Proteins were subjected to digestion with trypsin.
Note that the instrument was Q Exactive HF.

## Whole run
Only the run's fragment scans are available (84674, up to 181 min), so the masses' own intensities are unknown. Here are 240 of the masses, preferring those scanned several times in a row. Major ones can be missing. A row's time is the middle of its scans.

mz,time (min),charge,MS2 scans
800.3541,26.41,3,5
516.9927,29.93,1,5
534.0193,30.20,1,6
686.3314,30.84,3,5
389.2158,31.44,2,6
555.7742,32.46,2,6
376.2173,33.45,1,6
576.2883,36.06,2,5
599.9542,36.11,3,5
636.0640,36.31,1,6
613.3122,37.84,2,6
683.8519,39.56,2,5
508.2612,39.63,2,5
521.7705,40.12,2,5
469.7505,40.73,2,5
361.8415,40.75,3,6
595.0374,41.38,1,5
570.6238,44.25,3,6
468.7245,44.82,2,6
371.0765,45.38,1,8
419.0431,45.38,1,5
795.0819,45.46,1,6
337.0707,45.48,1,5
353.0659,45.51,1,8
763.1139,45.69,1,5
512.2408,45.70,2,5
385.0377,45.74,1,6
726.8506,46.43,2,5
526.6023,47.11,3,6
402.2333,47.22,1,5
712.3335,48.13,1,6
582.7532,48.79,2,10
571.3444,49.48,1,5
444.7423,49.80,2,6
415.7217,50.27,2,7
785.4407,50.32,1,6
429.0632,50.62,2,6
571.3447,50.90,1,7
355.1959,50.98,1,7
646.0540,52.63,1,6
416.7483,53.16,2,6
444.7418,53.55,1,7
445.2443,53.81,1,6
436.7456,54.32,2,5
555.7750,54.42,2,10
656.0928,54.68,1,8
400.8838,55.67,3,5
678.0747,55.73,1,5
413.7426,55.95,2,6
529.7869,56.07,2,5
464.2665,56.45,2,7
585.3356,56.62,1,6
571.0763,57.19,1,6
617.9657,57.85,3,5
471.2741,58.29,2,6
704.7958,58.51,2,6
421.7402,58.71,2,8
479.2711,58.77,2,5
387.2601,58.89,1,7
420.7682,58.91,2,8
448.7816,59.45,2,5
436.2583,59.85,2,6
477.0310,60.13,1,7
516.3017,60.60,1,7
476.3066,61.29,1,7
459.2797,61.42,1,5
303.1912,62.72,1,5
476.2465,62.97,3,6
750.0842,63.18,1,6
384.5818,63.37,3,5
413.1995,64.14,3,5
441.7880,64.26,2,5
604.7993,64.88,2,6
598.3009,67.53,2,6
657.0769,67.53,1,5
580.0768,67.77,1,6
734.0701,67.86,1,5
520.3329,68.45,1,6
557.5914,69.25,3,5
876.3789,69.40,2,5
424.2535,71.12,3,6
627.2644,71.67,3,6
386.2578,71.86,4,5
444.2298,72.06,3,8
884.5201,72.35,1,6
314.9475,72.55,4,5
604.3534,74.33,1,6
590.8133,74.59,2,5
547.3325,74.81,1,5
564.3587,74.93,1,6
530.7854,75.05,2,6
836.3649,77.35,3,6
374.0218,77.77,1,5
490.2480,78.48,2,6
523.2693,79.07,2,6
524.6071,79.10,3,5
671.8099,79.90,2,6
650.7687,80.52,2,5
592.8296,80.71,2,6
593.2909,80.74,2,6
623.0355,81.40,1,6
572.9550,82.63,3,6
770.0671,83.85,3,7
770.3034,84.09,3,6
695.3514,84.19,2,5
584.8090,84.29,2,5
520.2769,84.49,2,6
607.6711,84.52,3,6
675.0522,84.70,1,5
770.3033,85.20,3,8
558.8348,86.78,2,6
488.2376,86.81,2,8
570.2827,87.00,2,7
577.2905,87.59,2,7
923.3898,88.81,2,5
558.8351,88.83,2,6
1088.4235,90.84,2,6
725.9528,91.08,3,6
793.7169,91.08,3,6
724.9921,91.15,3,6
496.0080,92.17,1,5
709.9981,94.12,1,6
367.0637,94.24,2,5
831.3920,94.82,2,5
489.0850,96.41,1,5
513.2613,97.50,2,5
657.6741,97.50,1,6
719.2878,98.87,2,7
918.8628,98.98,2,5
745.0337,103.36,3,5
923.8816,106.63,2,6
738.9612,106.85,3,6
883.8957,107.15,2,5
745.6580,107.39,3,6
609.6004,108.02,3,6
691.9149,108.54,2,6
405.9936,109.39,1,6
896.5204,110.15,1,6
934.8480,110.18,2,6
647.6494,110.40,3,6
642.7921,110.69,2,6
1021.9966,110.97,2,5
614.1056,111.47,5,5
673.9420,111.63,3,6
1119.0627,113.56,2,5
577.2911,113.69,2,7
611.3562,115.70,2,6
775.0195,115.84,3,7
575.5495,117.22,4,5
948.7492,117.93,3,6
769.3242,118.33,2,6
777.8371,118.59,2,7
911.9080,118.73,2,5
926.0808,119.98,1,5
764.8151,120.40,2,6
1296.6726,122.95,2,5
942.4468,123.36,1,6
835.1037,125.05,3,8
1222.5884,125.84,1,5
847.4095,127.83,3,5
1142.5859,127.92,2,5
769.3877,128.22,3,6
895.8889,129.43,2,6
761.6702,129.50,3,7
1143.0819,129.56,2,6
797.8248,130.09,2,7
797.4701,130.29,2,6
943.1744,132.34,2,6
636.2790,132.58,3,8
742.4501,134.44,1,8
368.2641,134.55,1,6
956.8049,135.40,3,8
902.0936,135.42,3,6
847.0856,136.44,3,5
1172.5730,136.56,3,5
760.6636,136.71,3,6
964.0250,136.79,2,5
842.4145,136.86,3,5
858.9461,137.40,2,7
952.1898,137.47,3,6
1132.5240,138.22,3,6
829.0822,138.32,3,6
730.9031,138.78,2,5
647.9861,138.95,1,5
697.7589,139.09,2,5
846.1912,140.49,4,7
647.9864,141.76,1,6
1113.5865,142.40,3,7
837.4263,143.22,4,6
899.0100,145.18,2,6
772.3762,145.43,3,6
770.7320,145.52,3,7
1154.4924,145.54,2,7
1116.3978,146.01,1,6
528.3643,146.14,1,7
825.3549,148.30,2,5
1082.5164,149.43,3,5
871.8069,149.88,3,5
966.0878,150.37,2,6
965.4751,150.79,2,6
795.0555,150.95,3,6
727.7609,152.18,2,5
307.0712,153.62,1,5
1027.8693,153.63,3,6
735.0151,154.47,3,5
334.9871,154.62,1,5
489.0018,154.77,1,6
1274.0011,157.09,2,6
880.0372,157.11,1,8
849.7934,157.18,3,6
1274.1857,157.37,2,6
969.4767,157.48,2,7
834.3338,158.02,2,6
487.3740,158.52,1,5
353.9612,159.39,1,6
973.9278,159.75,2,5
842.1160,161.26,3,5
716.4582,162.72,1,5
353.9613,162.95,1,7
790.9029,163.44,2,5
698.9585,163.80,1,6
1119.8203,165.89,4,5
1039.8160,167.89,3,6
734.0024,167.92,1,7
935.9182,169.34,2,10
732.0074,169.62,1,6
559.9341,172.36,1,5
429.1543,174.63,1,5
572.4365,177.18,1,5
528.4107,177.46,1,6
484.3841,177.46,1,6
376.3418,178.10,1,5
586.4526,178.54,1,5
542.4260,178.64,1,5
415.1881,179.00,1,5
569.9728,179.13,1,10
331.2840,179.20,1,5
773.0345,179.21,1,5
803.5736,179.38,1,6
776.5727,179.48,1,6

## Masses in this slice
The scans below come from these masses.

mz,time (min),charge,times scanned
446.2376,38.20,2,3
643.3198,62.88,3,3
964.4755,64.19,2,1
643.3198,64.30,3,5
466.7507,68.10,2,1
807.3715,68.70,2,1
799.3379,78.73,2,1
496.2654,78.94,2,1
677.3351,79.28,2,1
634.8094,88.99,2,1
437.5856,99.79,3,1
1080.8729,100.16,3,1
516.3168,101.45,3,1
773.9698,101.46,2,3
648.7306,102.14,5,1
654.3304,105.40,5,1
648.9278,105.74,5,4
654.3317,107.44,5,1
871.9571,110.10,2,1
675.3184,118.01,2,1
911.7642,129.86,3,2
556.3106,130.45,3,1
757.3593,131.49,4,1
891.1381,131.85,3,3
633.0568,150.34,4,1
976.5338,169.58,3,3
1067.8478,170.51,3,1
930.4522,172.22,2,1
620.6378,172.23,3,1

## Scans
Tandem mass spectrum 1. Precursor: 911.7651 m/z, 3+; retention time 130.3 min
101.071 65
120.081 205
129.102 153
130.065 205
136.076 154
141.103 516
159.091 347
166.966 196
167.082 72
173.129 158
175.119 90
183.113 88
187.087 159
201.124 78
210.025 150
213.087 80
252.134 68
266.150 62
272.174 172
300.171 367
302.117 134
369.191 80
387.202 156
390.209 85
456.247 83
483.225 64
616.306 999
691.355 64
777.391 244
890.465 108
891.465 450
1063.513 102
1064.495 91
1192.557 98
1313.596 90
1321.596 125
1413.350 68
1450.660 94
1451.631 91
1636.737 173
Match: LWSLNPDTGLWEEEGDFKPESQR [99%]
Peak annotations:
* 101.071 = immonium Q
* 120.081 = immonium F
* 159.091 = immonium W
* 173.129 = int(SL-CO)
* 175.119 = y1
* 183.113 = int(SL-H2O)
* 201.124 = int(SL)
* 213.087 = int(PD)
* 272.174 = a2
* 300.171 = b2
* 369.191 = b3-H2O
* 387.202 = b3
* 390.209 = y3
* 616.306 = y5
* 891.465 = y7
* 1063.513 = y9
* 1192.557 = y10
* 1321.596 = y11
* 1450.660 = y12
* 1636.737 = y13

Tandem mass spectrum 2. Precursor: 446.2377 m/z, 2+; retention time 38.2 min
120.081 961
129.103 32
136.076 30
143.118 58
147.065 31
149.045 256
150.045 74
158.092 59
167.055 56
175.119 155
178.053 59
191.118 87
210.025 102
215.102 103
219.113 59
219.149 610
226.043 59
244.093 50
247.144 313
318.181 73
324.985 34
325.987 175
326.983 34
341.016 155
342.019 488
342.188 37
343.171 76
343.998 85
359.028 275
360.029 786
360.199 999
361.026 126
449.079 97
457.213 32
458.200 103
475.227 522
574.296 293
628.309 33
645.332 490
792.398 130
Match: VFAVN(deam)QGR [99%]
Peak annotations:
* 120.081 = immonium F
* 158.092 = y1-NH3
* 175.119 = y1
* 191.118 = int(FA-CO)
* 215.102 = int(VN(deam))
* 219.113 = int(FA)
* 219.149 = a2
* 244.093 = int(N(deam)Q)
* 247.144 = b2
* 318.181 = b3
* 342.188 = y3-H2O
* 343.171 = y3-NH3
* 360.199 = y3
* 457.213 = y4-H2O
* 458.200 = y4-NH3
* 475.227 = y4
* 574.296 = y5
* 628.309 = y6-NH3
* 645.332 = y6
* 792.398 = y7

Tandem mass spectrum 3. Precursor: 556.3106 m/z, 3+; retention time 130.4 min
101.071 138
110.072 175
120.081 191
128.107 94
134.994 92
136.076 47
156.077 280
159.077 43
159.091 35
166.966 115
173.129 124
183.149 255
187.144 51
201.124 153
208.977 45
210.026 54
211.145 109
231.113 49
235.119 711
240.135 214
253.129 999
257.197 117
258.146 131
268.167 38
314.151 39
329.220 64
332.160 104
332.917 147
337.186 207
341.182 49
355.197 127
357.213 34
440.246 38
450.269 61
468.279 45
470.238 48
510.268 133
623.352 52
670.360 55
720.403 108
Match: VTGVFTTLQPLGSIPH [99%]
Peak annotations:
* 101.071 = immonium Q
* 110.072 = immonium H
* 120.081 = immonium F
* 156.077 = y1
* 159.077 = int(TG)
* 173.129 = a2
* 183.149 = int(PL-CO)
* 201.124 = b2
* 211.145 = int(PL)
* 235.119 = y2-H2O
* 240.135 = b3-H2O
* 253.129 = y2
* 258.146 = b3
* 268.167 = int(PLG)
* 329.220 = a4
* 355.197 = int(PLGS)
* 357.213 = b4
* 468.279 = int(PLGSI)
* 510.268 = y5
* 623.352 = y6
* 720.403 = y7

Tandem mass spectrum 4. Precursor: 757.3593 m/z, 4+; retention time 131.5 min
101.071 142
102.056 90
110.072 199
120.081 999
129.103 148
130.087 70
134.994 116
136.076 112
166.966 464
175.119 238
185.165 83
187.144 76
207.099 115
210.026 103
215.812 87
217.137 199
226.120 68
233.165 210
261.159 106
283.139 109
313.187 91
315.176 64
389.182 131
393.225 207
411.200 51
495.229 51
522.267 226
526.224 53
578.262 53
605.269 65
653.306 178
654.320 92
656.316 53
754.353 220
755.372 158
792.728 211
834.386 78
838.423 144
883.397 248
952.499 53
Match: FLSNGHVTIPGQQDKDMFQETMEAFR [90%]
Peak annotations:
* 101.071 = immonium Q
* 102.056 = immonium E
* 110.072 = immonium H
* 120.081 = immonium F
* 175.119 = y1
* 233.165 = a2
* 261.159 = b2
* 283.139 = int(PGQ)
* 393.225 = y3
* 411.200 = int(PGQQ)
* 522.267 = y4
* 526.224 = int(PGQQD)
* 653.306 = y5
* 654.320 = int(PGQQDK)
* 656.316 = b6
* 754.353 = y6
* 755.372 = b7
* 838.423 = b8-H2O
* 883.397 = y7
* 952.499 = b9-NH3

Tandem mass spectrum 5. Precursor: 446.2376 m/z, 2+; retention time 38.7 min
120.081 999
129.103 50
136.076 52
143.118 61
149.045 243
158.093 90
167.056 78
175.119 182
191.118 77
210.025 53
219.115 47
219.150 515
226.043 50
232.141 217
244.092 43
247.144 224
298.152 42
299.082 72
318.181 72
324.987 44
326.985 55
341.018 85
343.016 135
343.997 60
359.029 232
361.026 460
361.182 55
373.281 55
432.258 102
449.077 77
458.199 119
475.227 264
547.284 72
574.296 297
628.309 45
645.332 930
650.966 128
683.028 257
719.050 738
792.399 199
Same precursor as scan 2 and at about the same time. A modification may sit on another residue here, which would move the fragments between the two sites. Shared peaks include that scan's b2, b3, y1, y4, y5, y6 and y7.
Match: VFAVNQ(deam)GR [95%]
Peak annotations:
* 120.081 = immonium F
* 158.093 = y1-NH3
* 175.119 = y1
* 191.118 = int(FA-CO)
* 219.115 = int(FA)
* 219.150 = a2
* 232.141 = y2
* 244.092 = int(NQ(deam))
* 247.144 = b2
* 318.181 = b3
* 361.182 = y3
* 458.199 = y4-NH3
* 475.227 = y4
* 574.296 = y5
* 628.309 = y6-NH3
* 645.332 = y6
* 792.399 = y7

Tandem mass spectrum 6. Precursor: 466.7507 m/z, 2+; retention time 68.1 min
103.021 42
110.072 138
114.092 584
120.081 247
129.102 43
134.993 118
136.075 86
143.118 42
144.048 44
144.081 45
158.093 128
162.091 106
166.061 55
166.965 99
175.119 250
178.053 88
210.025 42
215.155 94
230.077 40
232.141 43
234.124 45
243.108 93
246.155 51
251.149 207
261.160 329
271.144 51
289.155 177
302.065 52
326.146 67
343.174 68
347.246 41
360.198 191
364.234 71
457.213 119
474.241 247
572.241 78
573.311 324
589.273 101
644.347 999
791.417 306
Match: (ac)-VFAVNQGR [85%]; alternatively something unlisted [15%]
Peak annotations:
* 114.092 = a1
* 120.081 = immonium F
* 158.093 = y1-NH3
* 175.119 = y1
* 232.141 = y2
* 243.108 = int(NQ)
* 261.160 = a2
* 271.144 = b2-H2O
* 289.155 = b2
* 343.174 = y3-NH3
* 457.213 = y4-NH3
* 474.241 = y4
* 644.347 = y6
* 791.417 = y7

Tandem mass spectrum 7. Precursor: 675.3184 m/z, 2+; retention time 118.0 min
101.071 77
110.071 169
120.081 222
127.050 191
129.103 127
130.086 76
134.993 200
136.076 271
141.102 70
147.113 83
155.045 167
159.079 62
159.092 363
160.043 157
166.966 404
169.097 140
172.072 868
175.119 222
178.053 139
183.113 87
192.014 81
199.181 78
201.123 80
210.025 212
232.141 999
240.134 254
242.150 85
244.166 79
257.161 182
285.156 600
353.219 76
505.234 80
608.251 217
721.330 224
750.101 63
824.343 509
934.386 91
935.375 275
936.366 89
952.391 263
Match: GNLLQCICTGN[+0.9840]GR [90%]
Peak annotations:
* 101.071 = immonium Q
* 155.045 = b2-NH3
* 172.072 = b2
* 175.119 = y1
* 232.141 = y2
* 242.150 = int(LQ)
* 257.161 = a3
* 285.156 = b3
* 505.234 = y5
* 608.251 = y6
* 721.330 = y7
* 824.343 = y8
* 934.386 = y9-H2O
* 935.375 = y9-NH3
* 952.391 = y9

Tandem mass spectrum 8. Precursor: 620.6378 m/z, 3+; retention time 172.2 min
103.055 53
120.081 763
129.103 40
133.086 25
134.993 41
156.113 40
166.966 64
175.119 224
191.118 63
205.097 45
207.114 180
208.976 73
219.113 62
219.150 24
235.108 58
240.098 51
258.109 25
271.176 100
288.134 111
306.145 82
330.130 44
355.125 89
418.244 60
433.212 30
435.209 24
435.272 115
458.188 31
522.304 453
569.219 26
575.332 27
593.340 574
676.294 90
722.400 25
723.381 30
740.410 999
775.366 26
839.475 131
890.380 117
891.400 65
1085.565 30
Match: FGVEQN(deam)VDMVFASFIR [75%]; alternatively FGVEQ(deam)NVDMVFASFIR [25%]
Peak annotations (first sequence):
* 120.081 = immonium F
* 175.119 = y1
* 191.118 = int(FA-CO)
* 205.097 = b2
* 207.114 = int(SF-CO)
* 219.113 = int(FA)
* 235.108 = int(SF)
* 240.098 = int(EQ-H2O)
* 258.109 = int(EQ)
* 271.176 = y2-NH3
* 288.134 = int(FAS-H2O)
* 306.145 = int(FAS)
* 330.130 = int(N(deam)VD)
* 418.244 = y3-NH3
* 433.212 = b4
* 435.272 = y3
* 458.188 = int(QN(deam)VD)
* 522.304 = y4
* 575.332 = y5-H2O
* 593.340 = y5
* 676.294 = b6
* 722.400 = y6-H2O
* 723.381 = y6-NH3
* 740.410 = y6
* 775.366 = b7
* 839.475 = y7

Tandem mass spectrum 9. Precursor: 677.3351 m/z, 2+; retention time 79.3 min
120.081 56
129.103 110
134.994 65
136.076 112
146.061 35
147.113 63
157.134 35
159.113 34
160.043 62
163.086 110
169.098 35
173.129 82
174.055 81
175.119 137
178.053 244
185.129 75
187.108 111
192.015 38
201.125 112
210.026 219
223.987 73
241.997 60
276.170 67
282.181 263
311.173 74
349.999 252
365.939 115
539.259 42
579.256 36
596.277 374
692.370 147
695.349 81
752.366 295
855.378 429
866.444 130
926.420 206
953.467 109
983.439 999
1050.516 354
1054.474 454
Match: VSLAGACGVGGYGSR [90%]
Peak annotations:
* 136.076 = immonium Y
* 157.134 = int(LA-CO)
* 159.113 = a2
* 169.098 = b2-H2O
* 173.129 = int(SL-CO)
* 175.119 = y1
* 185.129 = int(LA)
* 187.108 = b2
* 201.125 = int(SL)
* 282.181 = b3-H2O
* 539.259 = y5
* 579.256 = y6-NH3
* 596.277 = y6
* 695.349 = y7
* 752.366 = y8
* 855.378 = y9
* 926.420 = y10
* 983.439 = y11
* 1054.474 = y12

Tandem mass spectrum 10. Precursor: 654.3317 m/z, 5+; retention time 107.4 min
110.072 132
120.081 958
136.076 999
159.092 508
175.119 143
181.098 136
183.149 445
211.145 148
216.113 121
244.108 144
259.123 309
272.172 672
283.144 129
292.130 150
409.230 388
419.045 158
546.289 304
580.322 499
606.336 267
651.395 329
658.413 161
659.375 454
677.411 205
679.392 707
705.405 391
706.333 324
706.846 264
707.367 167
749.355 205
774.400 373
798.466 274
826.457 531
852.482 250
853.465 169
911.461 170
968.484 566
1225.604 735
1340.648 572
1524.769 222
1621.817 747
Match: (me2)-RTPPAGVFYQGWSATPIANGSLGHDIHHPR [40%]; alternatively something unlisted [60%]
Peak annotations:
* 110.072 = immonium H
* 120.081 = immonium F
* 136.076 = immonium Y
* 159.092 = immonium W
* 175.119 = y1
* 183.149 = int(PI-CO)
* 211.145 = int(PI)
* 216.113 = int(GW-CO)
* 244.108 = int(GW)
* 272.172 = y2
* 292.130 = int(YQ)
* 409.230 = y3
* 546.289 = y4
* 659.375 = y5
* 774.400 = y6
* 911.461 = y7
* 968.484 = y8

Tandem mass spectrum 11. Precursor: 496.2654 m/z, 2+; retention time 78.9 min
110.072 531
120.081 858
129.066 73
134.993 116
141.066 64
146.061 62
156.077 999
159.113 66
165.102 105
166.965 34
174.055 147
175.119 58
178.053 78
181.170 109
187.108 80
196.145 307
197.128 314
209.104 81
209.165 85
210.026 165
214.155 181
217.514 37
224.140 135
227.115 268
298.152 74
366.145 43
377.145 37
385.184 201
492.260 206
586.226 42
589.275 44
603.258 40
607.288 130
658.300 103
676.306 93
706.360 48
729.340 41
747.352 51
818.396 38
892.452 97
Match: VSVVDLTCR [90%]
Peak annotations:
* 159.113 = a2
* 175.119 = y1
* 187.108 = b2
* 492.260 = y4
* 589.275 = y5-H2O
* 607.288 = y5
* 706.360 = y6
* 892.452 = y8

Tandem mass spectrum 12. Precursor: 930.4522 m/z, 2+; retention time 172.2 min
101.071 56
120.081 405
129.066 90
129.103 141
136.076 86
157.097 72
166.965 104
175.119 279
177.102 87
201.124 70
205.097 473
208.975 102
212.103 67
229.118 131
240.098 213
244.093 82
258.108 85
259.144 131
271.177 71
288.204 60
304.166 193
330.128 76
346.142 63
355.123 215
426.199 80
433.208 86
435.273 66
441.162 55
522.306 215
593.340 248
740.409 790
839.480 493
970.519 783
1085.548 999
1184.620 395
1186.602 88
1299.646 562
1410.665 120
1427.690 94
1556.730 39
Match: FGVEQN(deam)VDMVFASFIR [99%]
Peak annotations:
* 101.071 = immonium Q
* 120.081 = immonium F
* 129.103 = int(GV-CO)
* 157.097 = int(GV)
* 175.119 = y1
* 177.102 = a2
* 201.124 = int(VE-CO)
* 205.097 = b2
* 229.118 = int(VE)
* 240.098 = int(EQ-H2O)
* 244.093 = int(QN(deam))
* 258.108 = int(EQ)
* 271.177 = y2-NH3
* 288.204 = y2
* 304.166 = b3
* 330.128 = int(N(deam)VD)
* 346.142 = int(VDM)
* 433.208 = b4
* 435.273 = y3
* 522.306 = y4
* 593.340 = y5
* 740.409 = y6
* 839.480 = y7
* 970.519 = y8
* 1085.548 = y9
* 1184.620 = y10
* 1299.646 = y11
* 1410.665 = y12-NH3
* 1427.690 = y12
* 1556.730 = y13

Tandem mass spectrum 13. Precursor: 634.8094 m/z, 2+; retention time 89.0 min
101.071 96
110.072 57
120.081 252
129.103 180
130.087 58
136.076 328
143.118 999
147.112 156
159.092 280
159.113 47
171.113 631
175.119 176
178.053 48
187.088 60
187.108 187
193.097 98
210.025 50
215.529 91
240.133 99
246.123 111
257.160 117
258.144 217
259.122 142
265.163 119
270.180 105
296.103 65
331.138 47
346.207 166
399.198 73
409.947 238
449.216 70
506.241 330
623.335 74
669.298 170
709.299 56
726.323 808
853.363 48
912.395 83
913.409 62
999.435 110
Match: GIVSWGYGCAQK [90%]
Peak annotations:
* 101.071 = immonium Q
* 129.103 = y1-H2O
* 130.087 = y1-NH3
* 136.076 = immonium Y
* 143.118 = a2
* 147.112 = y1
* 159.092 = immonium W
* 159.113 = int(VS-CO)
* 171.113 = b2
* 187.108 = int(VS)
* 257.160 = y2-H2O
* 258.144 = y2-NH3
* 270.180 = b3
* 331.138 = int(SWG)
* 346.207 = y3
* 449.216 = y4
* 506.241 = y5
* 669.298 = y6
* 709.299 = y7-NH3
* 726.323 = y7
* 912.395 = y8
* 999.435 = y9

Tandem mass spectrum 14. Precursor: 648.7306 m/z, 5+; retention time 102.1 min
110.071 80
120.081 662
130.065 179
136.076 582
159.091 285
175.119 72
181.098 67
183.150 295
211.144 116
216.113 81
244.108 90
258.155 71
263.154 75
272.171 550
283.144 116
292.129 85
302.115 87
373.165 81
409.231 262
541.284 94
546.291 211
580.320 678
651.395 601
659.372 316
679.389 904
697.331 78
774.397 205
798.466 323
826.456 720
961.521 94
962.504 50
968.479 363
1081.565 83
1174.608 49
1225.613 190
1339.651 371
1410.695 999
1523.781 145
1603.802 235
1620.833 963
Match: RTPPAGVFYQGWSATPIANGSLGHDIHHPR [99%]
Peak annotations:
* 110.071 = immonium H
* 120.081 = immonium F
* 136.076 = immonium Y
* 159.091 = immonium W
* 175.119 = y1
* 183.150 = int(PI-CO)
* 211.144 = int(PI)
* 216.113 = int(GW-CO)
* 244.108 = int(GW)
* 258.155 = b2
* 272.171 = y2
* 292.129 = int(YQ)
* 409.231 = y3
* 541.284 = y9²⁺
* 546.291 = y4
* 580.320 = b6
* 651.395 = a7
* 659.372 = y5
* 679.389 = b7
* 697.331 = y13-NH3²⁺
* 774.397 = y6
* 798.466 = a8
* 826.456 = b8
* 968.479 = y8
* 1081.565 = y9
* 1174.608 = b11
* 1225.613 = y11
* 1339.651 = y12
* 1410.695 = y13
* 1523.781 = y14
* 1603.802 = y15-NH3
* 1620.833 = y15

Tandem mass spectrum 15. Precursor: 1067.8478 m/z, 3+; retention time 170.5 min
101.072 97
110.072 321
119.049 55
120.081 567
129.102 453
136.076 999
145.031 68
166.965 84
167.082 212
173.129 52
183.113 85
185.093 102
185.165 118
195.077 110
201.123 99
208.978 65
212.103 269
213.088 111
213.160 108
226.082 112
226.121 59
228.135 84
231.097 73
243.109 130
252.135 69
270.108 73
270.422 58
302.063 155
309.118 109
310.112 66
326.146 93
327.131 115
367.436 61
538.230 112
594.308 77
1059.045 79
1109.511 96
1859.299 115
Match: no peptide assigned

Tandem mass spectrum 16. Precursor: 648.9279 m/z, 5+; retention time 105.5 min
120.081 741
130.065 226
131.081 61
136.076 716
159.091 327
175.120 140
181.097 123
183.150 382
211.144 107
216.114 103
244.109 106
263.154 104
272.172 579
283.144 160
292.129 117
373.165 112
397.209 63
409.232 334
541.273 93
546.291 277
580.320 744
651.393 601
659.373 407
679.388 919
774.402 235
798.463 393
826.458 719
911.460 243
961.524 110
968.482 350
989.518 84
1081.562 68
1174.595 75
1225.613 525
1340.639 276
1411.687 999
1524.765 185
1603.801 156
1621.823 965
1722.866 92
Against scan 14, this peptide measures about 0.99 Da heavier. Shared peaks include that scan's y2, y3, y4, y5, y6, y8, y9 and y11. Shifted by that mass: scan 14's y12 to 1340.639, y13 to 1411.687, y14 to 1524.765, y15 to 1621.823.
Match: RTPPAGVFYQGWSATPIAN(deam)GSLGHDIHHPR [98%]
Peak annotations:
* 120.081 = immonium F
* 136.076 = immonium Y
* 159.091 = immonium W
* 175.120 = y1
* 183.150 = int(PI-CO)
* 211.144 = int(PI)
* 216.114 = int(GW-CO)
* 244.109 = int(GW)
* 272.172 = y2
* 292.129 = int(YQ)
* 397.209 = int(PIAN(deam))
* 409.232 = y3
* 541.273 = y15³⁺
* 546.291 = y4
* 580.320 = b6
* 651.393 = a7
* 659.373 = y5
* 679.388 = b7
* 774.402 = y6
* 798.463 = a8
* 826.458 = b8
* 911.460 = y7
* 961.524 = a9
* 968.482 = y8
* 989.518 = b9
* 1081.562 = y9
* 1174.595 = b11
* 1225.613 = y11
* 1340.639 = y12
* 1411.687 = y13
* 1524.765 = y14
* 1603.801 = y15-H2O
* 1621.823 = y15
* 1722.866 = y16

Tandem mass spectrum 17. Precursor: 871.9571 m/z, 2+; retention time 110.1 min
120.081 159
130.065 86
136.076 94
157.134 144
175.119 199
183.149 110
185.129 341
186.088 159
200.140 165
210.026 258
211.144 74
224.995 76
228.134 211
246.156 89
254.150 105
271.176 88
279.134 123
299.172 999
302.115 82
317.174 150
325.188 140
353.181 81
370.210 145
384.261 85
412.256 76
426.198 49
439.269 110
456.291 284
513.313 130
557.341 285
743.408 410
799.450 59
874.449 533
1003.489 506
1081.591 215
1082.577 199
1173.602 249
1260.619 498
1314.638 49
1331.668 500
Match: IANLASGLEMGETPIAR [99%]
Peak annotations:
* 157.134 = a2
* 175.119 = y1
* 183.149 = int(PI-CO)
* 185.129 = b2
* 186.088 = int(AN)
* 200.140 = int(NL-CO)
* 211.144 = int(PI)
* 228.134 = int(NL)
* 246.156 = y2
* 271.176 = a3
* 299.172 = b3
* 370.210 = int(ANLA)
* 384.261 = a4
* 412.256 = b4
* 439.269 = y4-NH3
* 456.291 = y4
* 557.341 = y5
* 743.408 = y7
* 874.449 = y8
* 1003.489 = y9
* 1173.602 = y11
* 1260.619 = y12
* 1314.638 = y13-NH3
* 1331.668 = y13

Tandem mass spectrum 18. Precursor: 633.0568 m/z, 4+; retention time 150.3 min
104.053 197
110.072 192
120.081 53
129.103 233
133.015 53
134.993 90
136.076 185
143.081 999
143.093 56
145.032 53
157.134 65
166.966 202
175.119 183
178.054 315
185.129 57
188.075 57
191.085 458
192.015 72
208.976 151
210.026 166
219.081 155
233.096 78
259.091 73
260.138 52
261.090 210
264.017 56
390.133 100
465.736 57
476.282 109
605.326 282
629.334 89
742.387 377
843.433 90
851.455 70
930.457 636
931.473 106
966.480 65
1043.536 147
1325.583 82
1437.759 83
Match: SMMEEIMKYETLISTHESTIR [90%]
Peak annotations:
* 104.053 = immonium M
* 110.072 = immonium H
* 136.076 = immonium Y
* 175.119 = y1
* 191.085 = a2
* 219.081 = b2
* 233.096 = int(ME-CO)
* 259.091 = int(EE)
* 261.090 = int(ME)
* 390.133 = int(MEE)
* 465.736 = y8²⁺
* 476.282 = y4
* 605.326 = y5
* 629.334 = y11²⁺
* 742.387 = y6
* 843.433 = y7
* 930.457 = y8
* 1043.536 = y9

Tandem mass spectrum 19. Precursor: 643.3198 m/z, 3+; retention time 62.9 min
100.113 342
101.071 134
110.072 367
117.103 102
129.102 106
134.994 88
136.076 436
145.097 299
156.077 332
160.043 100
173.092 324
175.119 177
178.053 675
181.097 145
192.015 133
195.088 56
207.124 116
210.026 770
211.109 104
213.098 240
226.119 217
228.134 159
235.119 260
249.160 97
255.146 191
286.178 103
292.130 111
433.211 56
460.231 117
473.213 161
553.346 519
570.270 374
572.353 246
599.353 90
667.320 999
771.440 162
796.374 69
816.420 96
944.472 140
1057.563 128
Match: TAIYQPQPHPQPPPYGH [90%]
Peak annotations:
* 101.071 = immonium Q
* 110.072 = immonium H
* 136.076 = immonium Y
* 145.097 = a2
* 156.077 = y1
* 173.092 = b2
* 195.088 = y2-H2O
* 213.098 = y2
* 286.178 = b3
* 460.231 = int(PQPH)
* 473.213 = y4
* 570.270 = y5
* 667.320 = y6

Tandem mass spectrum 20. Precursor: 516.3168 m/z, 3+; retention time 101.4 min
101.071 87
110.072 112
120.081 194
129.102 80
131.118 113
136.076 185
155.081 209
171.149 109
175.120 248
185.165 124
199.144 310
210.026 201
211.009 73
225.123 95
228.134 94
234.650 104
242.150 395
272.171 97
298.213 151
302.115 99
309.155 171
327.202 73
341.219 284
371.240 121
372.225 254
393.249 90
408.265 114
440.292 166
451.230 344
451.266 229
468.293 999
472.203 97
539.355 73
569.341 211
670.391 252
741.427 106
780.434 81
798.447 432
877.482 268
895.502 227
Match: IQVVVLPGATTPPVR [99%]
Peak annotations:
* 101.071 = immonium Q
* 155.081 = int(PG)
* 171.149 = int(VV-CO)
* 175.120 = y1
* 199.144 = int(VV)
* 225.123 = b2-NH3
* 228.134 = int(QV)
* 234.650 = y4²⁺
* 242.150 = b2
* 298.213 = int(VVV)
* 327.202 = int(QVV)
* 341.219 = b3
* 371.240 = y3
* 440.292 = b4
* 451.266 = y4-NH3
* 468.293 = y4
* 539.355 = b5
* 569.341 = y5
* 670.391 = y6
* 741.427 = y7
* 780.434 = y8-H2O
* 798.447 = y8
* 877.482 = y9-H2O
* 895.502 = y9

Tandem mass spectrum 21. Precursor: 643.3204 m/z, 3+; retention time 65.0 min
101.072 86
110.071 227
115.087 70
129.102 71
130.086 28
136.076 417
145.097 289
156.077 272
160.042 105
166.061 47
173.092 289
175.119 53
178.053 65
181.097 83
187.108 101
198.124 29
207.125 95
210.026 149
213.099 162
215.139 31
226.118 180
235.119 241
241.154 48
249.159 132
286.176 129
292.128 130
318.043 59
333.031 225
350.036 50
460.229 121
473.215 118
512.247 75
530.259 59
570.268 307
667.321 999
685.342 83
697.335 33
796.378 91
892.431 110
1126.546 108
Same precursor as scan 19, but 2 min later. The peaks in common include scan 19's b2, b3, y1, y2, y4, y5 and y6.
Match: TAIYQPQPHPQPPPYGH [99%]
Peak annotations:
* 101.072 = immonium Q
* 110.071 = immonium H
* 136.076 = immonium Y
* 145.097 = a2
* 156.077 = y1
* 173.092 = b2
* 198.124 = int(QP-CO)
* 207.125 = int(PH-CO)
* 213.099 = y2
* 226.118 = int(QP)
* 235.119 = int(PH)
* 286.176 = b3
* 292.128 = int(YQ)
* 460.229 = int(PQPH)
* 473.215 = y4
* 512.247 = int(PPPYG)
* 570.268 = y5
* 667.321 = y6
* 685.342 = int(PQPHPQ)
* 892.431 = y8
* 1126.546 = y10

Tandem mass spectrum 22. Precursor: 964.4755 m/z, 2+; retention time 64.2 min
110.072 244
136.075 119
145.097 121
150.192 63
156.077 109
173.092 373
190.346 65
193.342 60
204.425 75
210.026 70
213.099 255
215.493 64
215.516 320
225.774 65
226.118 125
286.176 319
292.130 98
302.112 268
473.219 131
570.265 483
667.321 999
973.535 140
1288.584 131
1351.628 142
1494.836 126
Same neutral mass as scan 19, in a different charge state. The peaks in common include scan 19's b2, b3, y1, y2, y4, y5 and y6.
Match: TAIYQPQPHPQPPPYGH [99%]
Peak annotations:
* 110.072 = immonium H
* 136.075 = immonium Y
* 145.097 = a2
* 156.077 = y1
* 173.092 = b2
* 213.099 = y2
* 226.118 = int(QP)
* 286.176 = b3
* 292.130 = int(YQ)
* 473.219 = y4
* 570.265 = y5
* 667.321 = y6

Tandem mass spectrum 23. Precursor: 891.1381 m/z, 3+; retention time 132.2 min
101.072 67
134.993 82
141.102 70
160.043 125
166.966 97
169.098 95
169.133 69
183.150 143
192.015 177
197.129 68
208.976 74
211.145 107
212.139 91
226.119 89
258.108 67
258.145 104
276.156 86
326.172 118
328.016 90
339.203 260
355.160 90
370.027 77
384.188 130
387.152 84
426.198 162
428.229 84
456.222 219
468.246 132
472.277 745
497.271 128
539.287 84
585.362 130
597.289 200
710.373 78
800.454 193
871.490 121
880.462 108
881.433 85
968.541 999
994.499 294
Match: GGPPFPQEAIPLQEELPASQLPVEK [90%]
Peak annotations:
* 101.072 = immonium Q
* 141.102 = int(PA-CO)
* 169.098 = int(PA)
* 169.133 = int(PV-CO)
* 183.150 = int(IP-CO)
* 197.129 = int(PV)
* 211.145 = int(IP)
* 226.119 = int(PQ)
* 258.108 = int(QE)
* 258.145 = y2-H2O
* 276.156 = y2
* 326.172 = int(PVE)
* 339.203 = int(PLQ)
* 355.160 = int(PQE)
* 384.188 = int(PASQ)
* 387.152 = int(QEE)
* 426.198 = int(PQEA)
* 428.229 = a5
* 456.222 = b5
* 468.246 = int(PLQE)
* 472.277 = y4
* 497.271 = int(PASQL)
* 539.287 = int(PQEAI)
* 585.362 = y5
* 597.289 = int(PLQEE)
* 710.373 = int(PLQEEL)
* 800.454 = y7
* 871.490 = y8
* 968.541 = y9
* 994.499 = b10

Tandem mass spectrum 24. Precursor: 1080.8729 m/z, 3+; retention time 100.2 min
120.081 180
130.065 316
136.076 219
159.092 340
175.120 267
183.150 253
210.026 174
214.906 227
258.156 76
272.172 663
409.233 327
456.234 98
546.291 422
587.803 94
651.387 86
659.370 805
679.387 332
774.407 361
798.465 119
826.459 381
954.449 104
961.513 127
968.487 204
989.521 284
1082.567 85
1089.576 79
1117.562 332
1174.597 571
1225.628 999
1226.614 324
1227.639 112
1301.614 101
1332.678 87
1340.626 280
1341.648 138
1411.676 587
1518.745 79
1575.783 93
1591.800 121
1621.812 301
Same neutral mass as scan 16, at another charge, but 5 min earlier. Recurring here: scan 16's y4, y5, y6, y8, y11, y12, y13 and y15.
Match: RTPPAGVFYQGWSATPIAN(deam)GSLGHDIHHPR [95%]
Peak annotations:
* 120.081 = immonium F
* 136.076 = immonium Y
* 159.092 = immonium W
* 175.120 = y1
* 258.156 = b2
* 272.172 = y2
* 409.233 = y3
* 456.234 = y7²⁺
* 546.291 = y4
* 587.803 = b11²⁺
* 659.370 = y5
* 679.387 = b7
* 774.407 = y6
* 798.465 = a8
* 826.459 = b8
* 968.487 = y8
* 989.521 = b9
* 1089.576 = a10
* 1117.562 = b10
* 1174.597 = b11
* 1225.628 = y11
* 1340.626 = y12
* 1411.676 = y13
* 1518.745 = b14
* 1621.812 = y15

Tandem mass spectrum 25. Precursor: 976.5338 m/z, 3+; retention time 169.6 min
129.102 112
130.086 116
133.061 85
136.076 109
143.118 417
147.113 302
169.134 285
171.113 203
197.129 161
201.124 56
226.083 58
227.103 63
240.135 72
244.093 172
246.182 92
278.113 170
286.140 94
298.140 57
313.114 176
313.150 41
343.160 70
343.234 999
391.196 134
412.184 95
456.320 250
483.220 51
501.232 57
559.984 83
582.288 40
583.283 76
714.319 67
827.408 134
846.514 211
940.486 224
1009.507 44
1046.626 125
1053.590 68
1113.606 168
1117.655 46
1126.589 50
Match: AVDQSVLLMRPEAELSAATVYNLLPVK [90%]
Peak annotations:
* 129.102 = y1-H2O
* 130.086 = y1-NH3
* 136.076 = immonium Y
* 143.118 = a2
* 147.113 = y1
* 169.134 = int(PV-CO)
* 171.113 = b2
* 197.129 = int(PV)
* 201.124 = int(LS)
* 227.103 = int(PE)
* 244.093 = int(DQ)
* 246.182 = y2
* 278.113 = int(YN)
* 286.140 = b3
* 298.140 = int(PEA)
* 343.160 = int(VDQ)
* 343.234 = y3
* 391.196 = int(YNL)
* 456.320 = y4
* 483.220 = b5-H2O
* 501.232 = b5
* 582.288 = b6-H2O
* 846.514 = y7
* 940.486 = b9-NH3
* 1046.626 = y9
* 1113.606 = b10
* 1117.655 = y10

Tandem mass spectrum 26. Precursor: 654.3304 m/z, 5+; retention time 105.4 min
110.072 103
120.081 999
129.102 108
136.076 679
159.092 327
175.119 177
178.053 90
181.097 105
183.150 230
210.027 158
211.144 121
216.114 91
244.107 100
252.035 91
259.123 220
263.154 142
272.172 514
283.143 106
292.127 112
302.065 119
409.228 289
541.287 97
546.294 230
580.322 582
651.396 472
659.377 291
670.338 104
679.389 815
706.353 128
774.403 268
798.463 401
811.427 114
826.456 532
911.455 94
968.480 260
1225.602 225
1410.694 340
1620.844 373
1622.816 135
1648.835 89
Match: (me2)-RTPPAGVFYQGWSATPIANGSLGHDIHHPR [40%]; alternatively something unlisted [60%]
Peak annotations:
* 110.072 = immonium H
* 120.081 = immonium F
* 136.076 = immonium Y
* 159.092 = immonium W
* 175.119 = y1
* 183.150 = int(PI-CO)
* 211.144 = int(PI)
* 216.114 = int(GW-CO)
* 244.107 = int(GW)
* 272.172 = y2
* 292.127 = int(YQ)
* 409.228 = y3
* 541.287 = y9²⁺
* 546.294 = y4
* 659.377 = y5
* 670.338 = y12²⁺
* 774.403 = y6
* 911.455 = y7
* 968.480 = y8
* 1225.602 = y11
* 1410.694 = y13
* 1620.844 = y15

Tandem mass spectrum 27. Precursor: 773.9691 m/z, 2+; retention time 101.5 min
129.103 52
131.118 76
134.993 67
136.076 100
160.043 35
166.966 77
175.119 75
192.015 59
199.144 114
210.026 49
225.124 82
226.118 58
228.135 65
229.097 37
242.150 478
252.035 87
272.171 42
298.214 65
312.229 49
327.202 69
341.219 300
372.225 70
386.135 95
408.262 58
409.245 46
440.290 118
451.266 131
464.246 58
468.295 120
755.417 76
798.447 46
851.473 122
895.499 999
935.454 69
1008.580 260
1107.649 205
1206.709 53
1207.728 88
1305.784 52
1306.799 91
The same neutral mass as scan 20, at another charge and at about the same time. The peaks in common include that scan's b2, b3, b4, y1, y4, y8 and y9.
Match: IQVVVLPGATTPPVR [99%]
Peak annotations:
* 175.119 = y1
* 199.144 = int(VV)
* 225.124 = b2-NH3
* 226.118 = int(PGA)
* 228.135 = int(QV)
* 242.150 = b2
* 298.214 = int(VVV)
* 312.229 = int(VVL)
* 327.202 = int(QVV)
* 341.219 = b3
* 440.290 = b4
* 451.266 = y4-NH3
* 468.295 = y4
* 798.447 = y8
* 895.499 = y9
* 1008.580 = y10
* 1107.649 = y11
* 1206.709 = y12
* 1305.784 = y13

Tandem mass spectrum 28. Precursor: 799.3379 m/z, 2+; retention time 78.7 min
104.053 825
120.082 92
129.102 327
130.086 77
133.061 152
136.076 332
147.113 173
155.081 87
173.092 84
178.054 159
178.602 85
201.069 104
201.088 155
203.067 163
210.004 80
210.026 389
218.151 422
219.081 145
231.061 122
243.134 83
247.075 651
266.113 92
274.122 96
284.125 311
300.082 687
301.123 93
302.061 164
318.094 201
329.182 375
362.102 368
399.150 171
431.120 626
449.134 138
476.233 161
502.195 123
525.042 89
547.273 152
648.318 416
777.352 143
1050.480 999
Match: MDDSVGCLETAEEAK [90%]
Peak annotations:
* 104.053 = immonium M
* 129.102 = y1-H2O
* 130.086 = y1-NH3
* 147.113 = y1
* 155.081 = int(TA-H2O)
* 173.092 = int(TA)
* 201.088 = int(AE)
* 203.067 = int(DS)
* 218.151 = y2
* 219.081 = a2
* 231.061 = int(DD)
* 243.134 = int(LE)
* 247.075 = b2
* 274.122 = int(GCL)
* 300.082 = int(DDS-H2O)
* 318.094 = int(DDS)
* 329.182 = y3-H2O
* 362.102 = b3
* 431.120 = b4-H2O
* 449.134 = b4
* 476.233 = y4
* 547.273 = y5
* 648.318 = y6
* 1050.480 = y10

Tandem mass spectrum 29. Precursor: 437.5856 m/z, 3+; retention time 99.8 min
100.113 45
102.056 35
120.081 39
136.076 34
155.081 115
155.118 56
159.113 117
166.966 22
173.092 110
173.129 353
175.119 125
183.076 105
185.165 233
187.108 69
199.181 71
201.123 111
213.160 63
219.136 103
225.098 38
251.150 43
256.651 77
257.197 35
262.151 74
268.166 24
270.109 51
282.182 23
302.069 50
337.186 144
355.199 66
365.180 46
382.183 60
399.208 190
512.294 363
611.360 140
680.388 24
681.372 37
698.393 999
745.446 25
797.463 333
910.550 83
Match: EASIIVSVLHSR [99%]
Peak annotations:
* 102.056 = a1
* 159.113 = int(VS-CO)
* 173.092 = a2
* 173.129 = int(SI-CO)
* 175.119 = y1
* 183.076 = b2-H2O
* 185.165 = int(IV-CO)
* 187.108 = int(VS)
* 201.123 = int(SI)
* 213.160 = int(IV)
* 225.098 = int(HS)
* 251.150 = int(LH)
* 256.651 = y4²⁺
* 262.151 = y2
* 270.109 = b3-H2O
* 382.183 = y3-NH3
* 399.208 = y3
* 512.294 = y4
* 611.360 = y5
* 680.388 = y6-H2O
* 681.372 = y6-NH3
* 698.393 = y6
* 797.463 = y7
* 910.550 = y8

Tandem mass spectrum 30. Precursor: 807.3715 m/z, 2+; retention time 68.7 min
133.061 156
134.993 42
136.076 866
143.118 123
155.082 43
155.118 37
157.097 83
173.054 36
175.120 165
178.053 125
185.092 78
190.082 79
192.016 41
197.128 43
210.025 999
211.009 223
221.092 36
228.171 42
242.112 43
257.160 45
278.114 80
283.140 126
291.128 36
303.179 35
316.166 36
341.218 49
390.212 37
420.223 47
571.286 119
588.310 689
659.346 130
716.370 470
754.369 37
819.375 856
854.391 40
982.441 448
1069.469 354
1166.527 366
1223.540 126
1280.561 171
Match: GLYGGPSYCGAPTSQR [90%]
Peak annotations:
* 136.076 = immonium Y
* 143.118 = a2
* 155.082 = int(GP)
* 157.097 = int(PS-CO)
* 175.120 = y1
* 185.092 = int(PS)
* 221.092 = int(YG)
* 242.112 = int(GPS)
* 278.114 = int(YGG)
* 303.179 = y2
* 316.166 = b3-H2O
* 390.212 = y3
* 571.286 = y5-NH3
* 588.310 = y5
* 659.346 = y6
* 716.370 = y7
* 819.375 = y8
* 982.441 = y9
* 1069.469 = y10
* 1166.527 = y11
* 1223.540 = y12
* 1280.561 = y13

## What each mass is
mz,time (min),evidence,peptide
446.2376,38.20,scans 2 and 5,VFAVN(deam)QGR
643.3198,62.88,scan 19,TAIYQPQPHPQPPPYGH
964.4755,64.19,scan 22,TAIYQPQPHPQPPPYGH
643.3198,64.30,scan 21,TAIYQPQPHPQPPPYGH
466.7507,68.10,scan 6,(ac)-VFAVNQGR
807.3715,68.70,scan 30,GLYGGPSYCGAPTSQR
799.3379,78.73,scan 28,MDDSVGCLETAEEAK
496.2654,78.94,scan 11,VSVVDLTCR
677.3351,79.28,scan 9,VSLAGACGVGGYGSR
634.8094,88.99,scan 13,GIVSWGYGCAQK
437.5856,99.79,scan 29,EASIIVSVLHSR
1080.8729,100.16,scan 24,RTPPAGVFYQGWSATPIAN(deam)GSLGHDIHHPR
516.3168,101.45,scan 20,IQVVVLPGATTPPVR
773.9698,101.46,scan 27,IQVVVLPGATTPPVR
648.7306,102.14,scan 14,RTPPAGVFYQGWSATPIANGSLGHDIHHPR
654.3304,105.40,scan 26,(me2)-RTPPAGVFYQGWSATPIANGSLGHDIHHPR (only a guess)
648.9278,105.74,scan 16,RTPPAGVFYQGWSATPIAN(deam)GSLGHDIHHPR
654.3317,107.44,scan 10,(me2)-RTPPAGVFYQGWSATPIANGSLGHDIHHPR (only a guess)
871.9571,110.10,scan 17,IANLASGLEMGETPIAR
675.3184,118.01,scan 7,GNLLQCICTGN[+0.9840]GR
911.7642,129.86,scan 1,LWSLNPDTGLWEEEGDFKPESQR
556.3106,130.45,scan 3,VTGVFTTLQPLGSIPH
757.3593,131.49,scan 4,FLSNGHVTIPGQQDKDMFQETMEAFR
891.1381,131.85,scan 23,GGPPFPQEAIPLQEELPASQLPVEK
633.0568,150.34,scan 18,SMMEEIMKYETLISTHESTIR
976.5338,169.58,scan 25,AVDQSVLLMRPEAELSAATVYNLLPVK
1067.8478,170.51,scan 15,not assigned
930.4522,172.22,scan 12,FGVEQN(deam)VDMVFASFIR
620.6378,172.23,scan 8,FGVEQN(deam)VDMVFASFIR (site uncertain)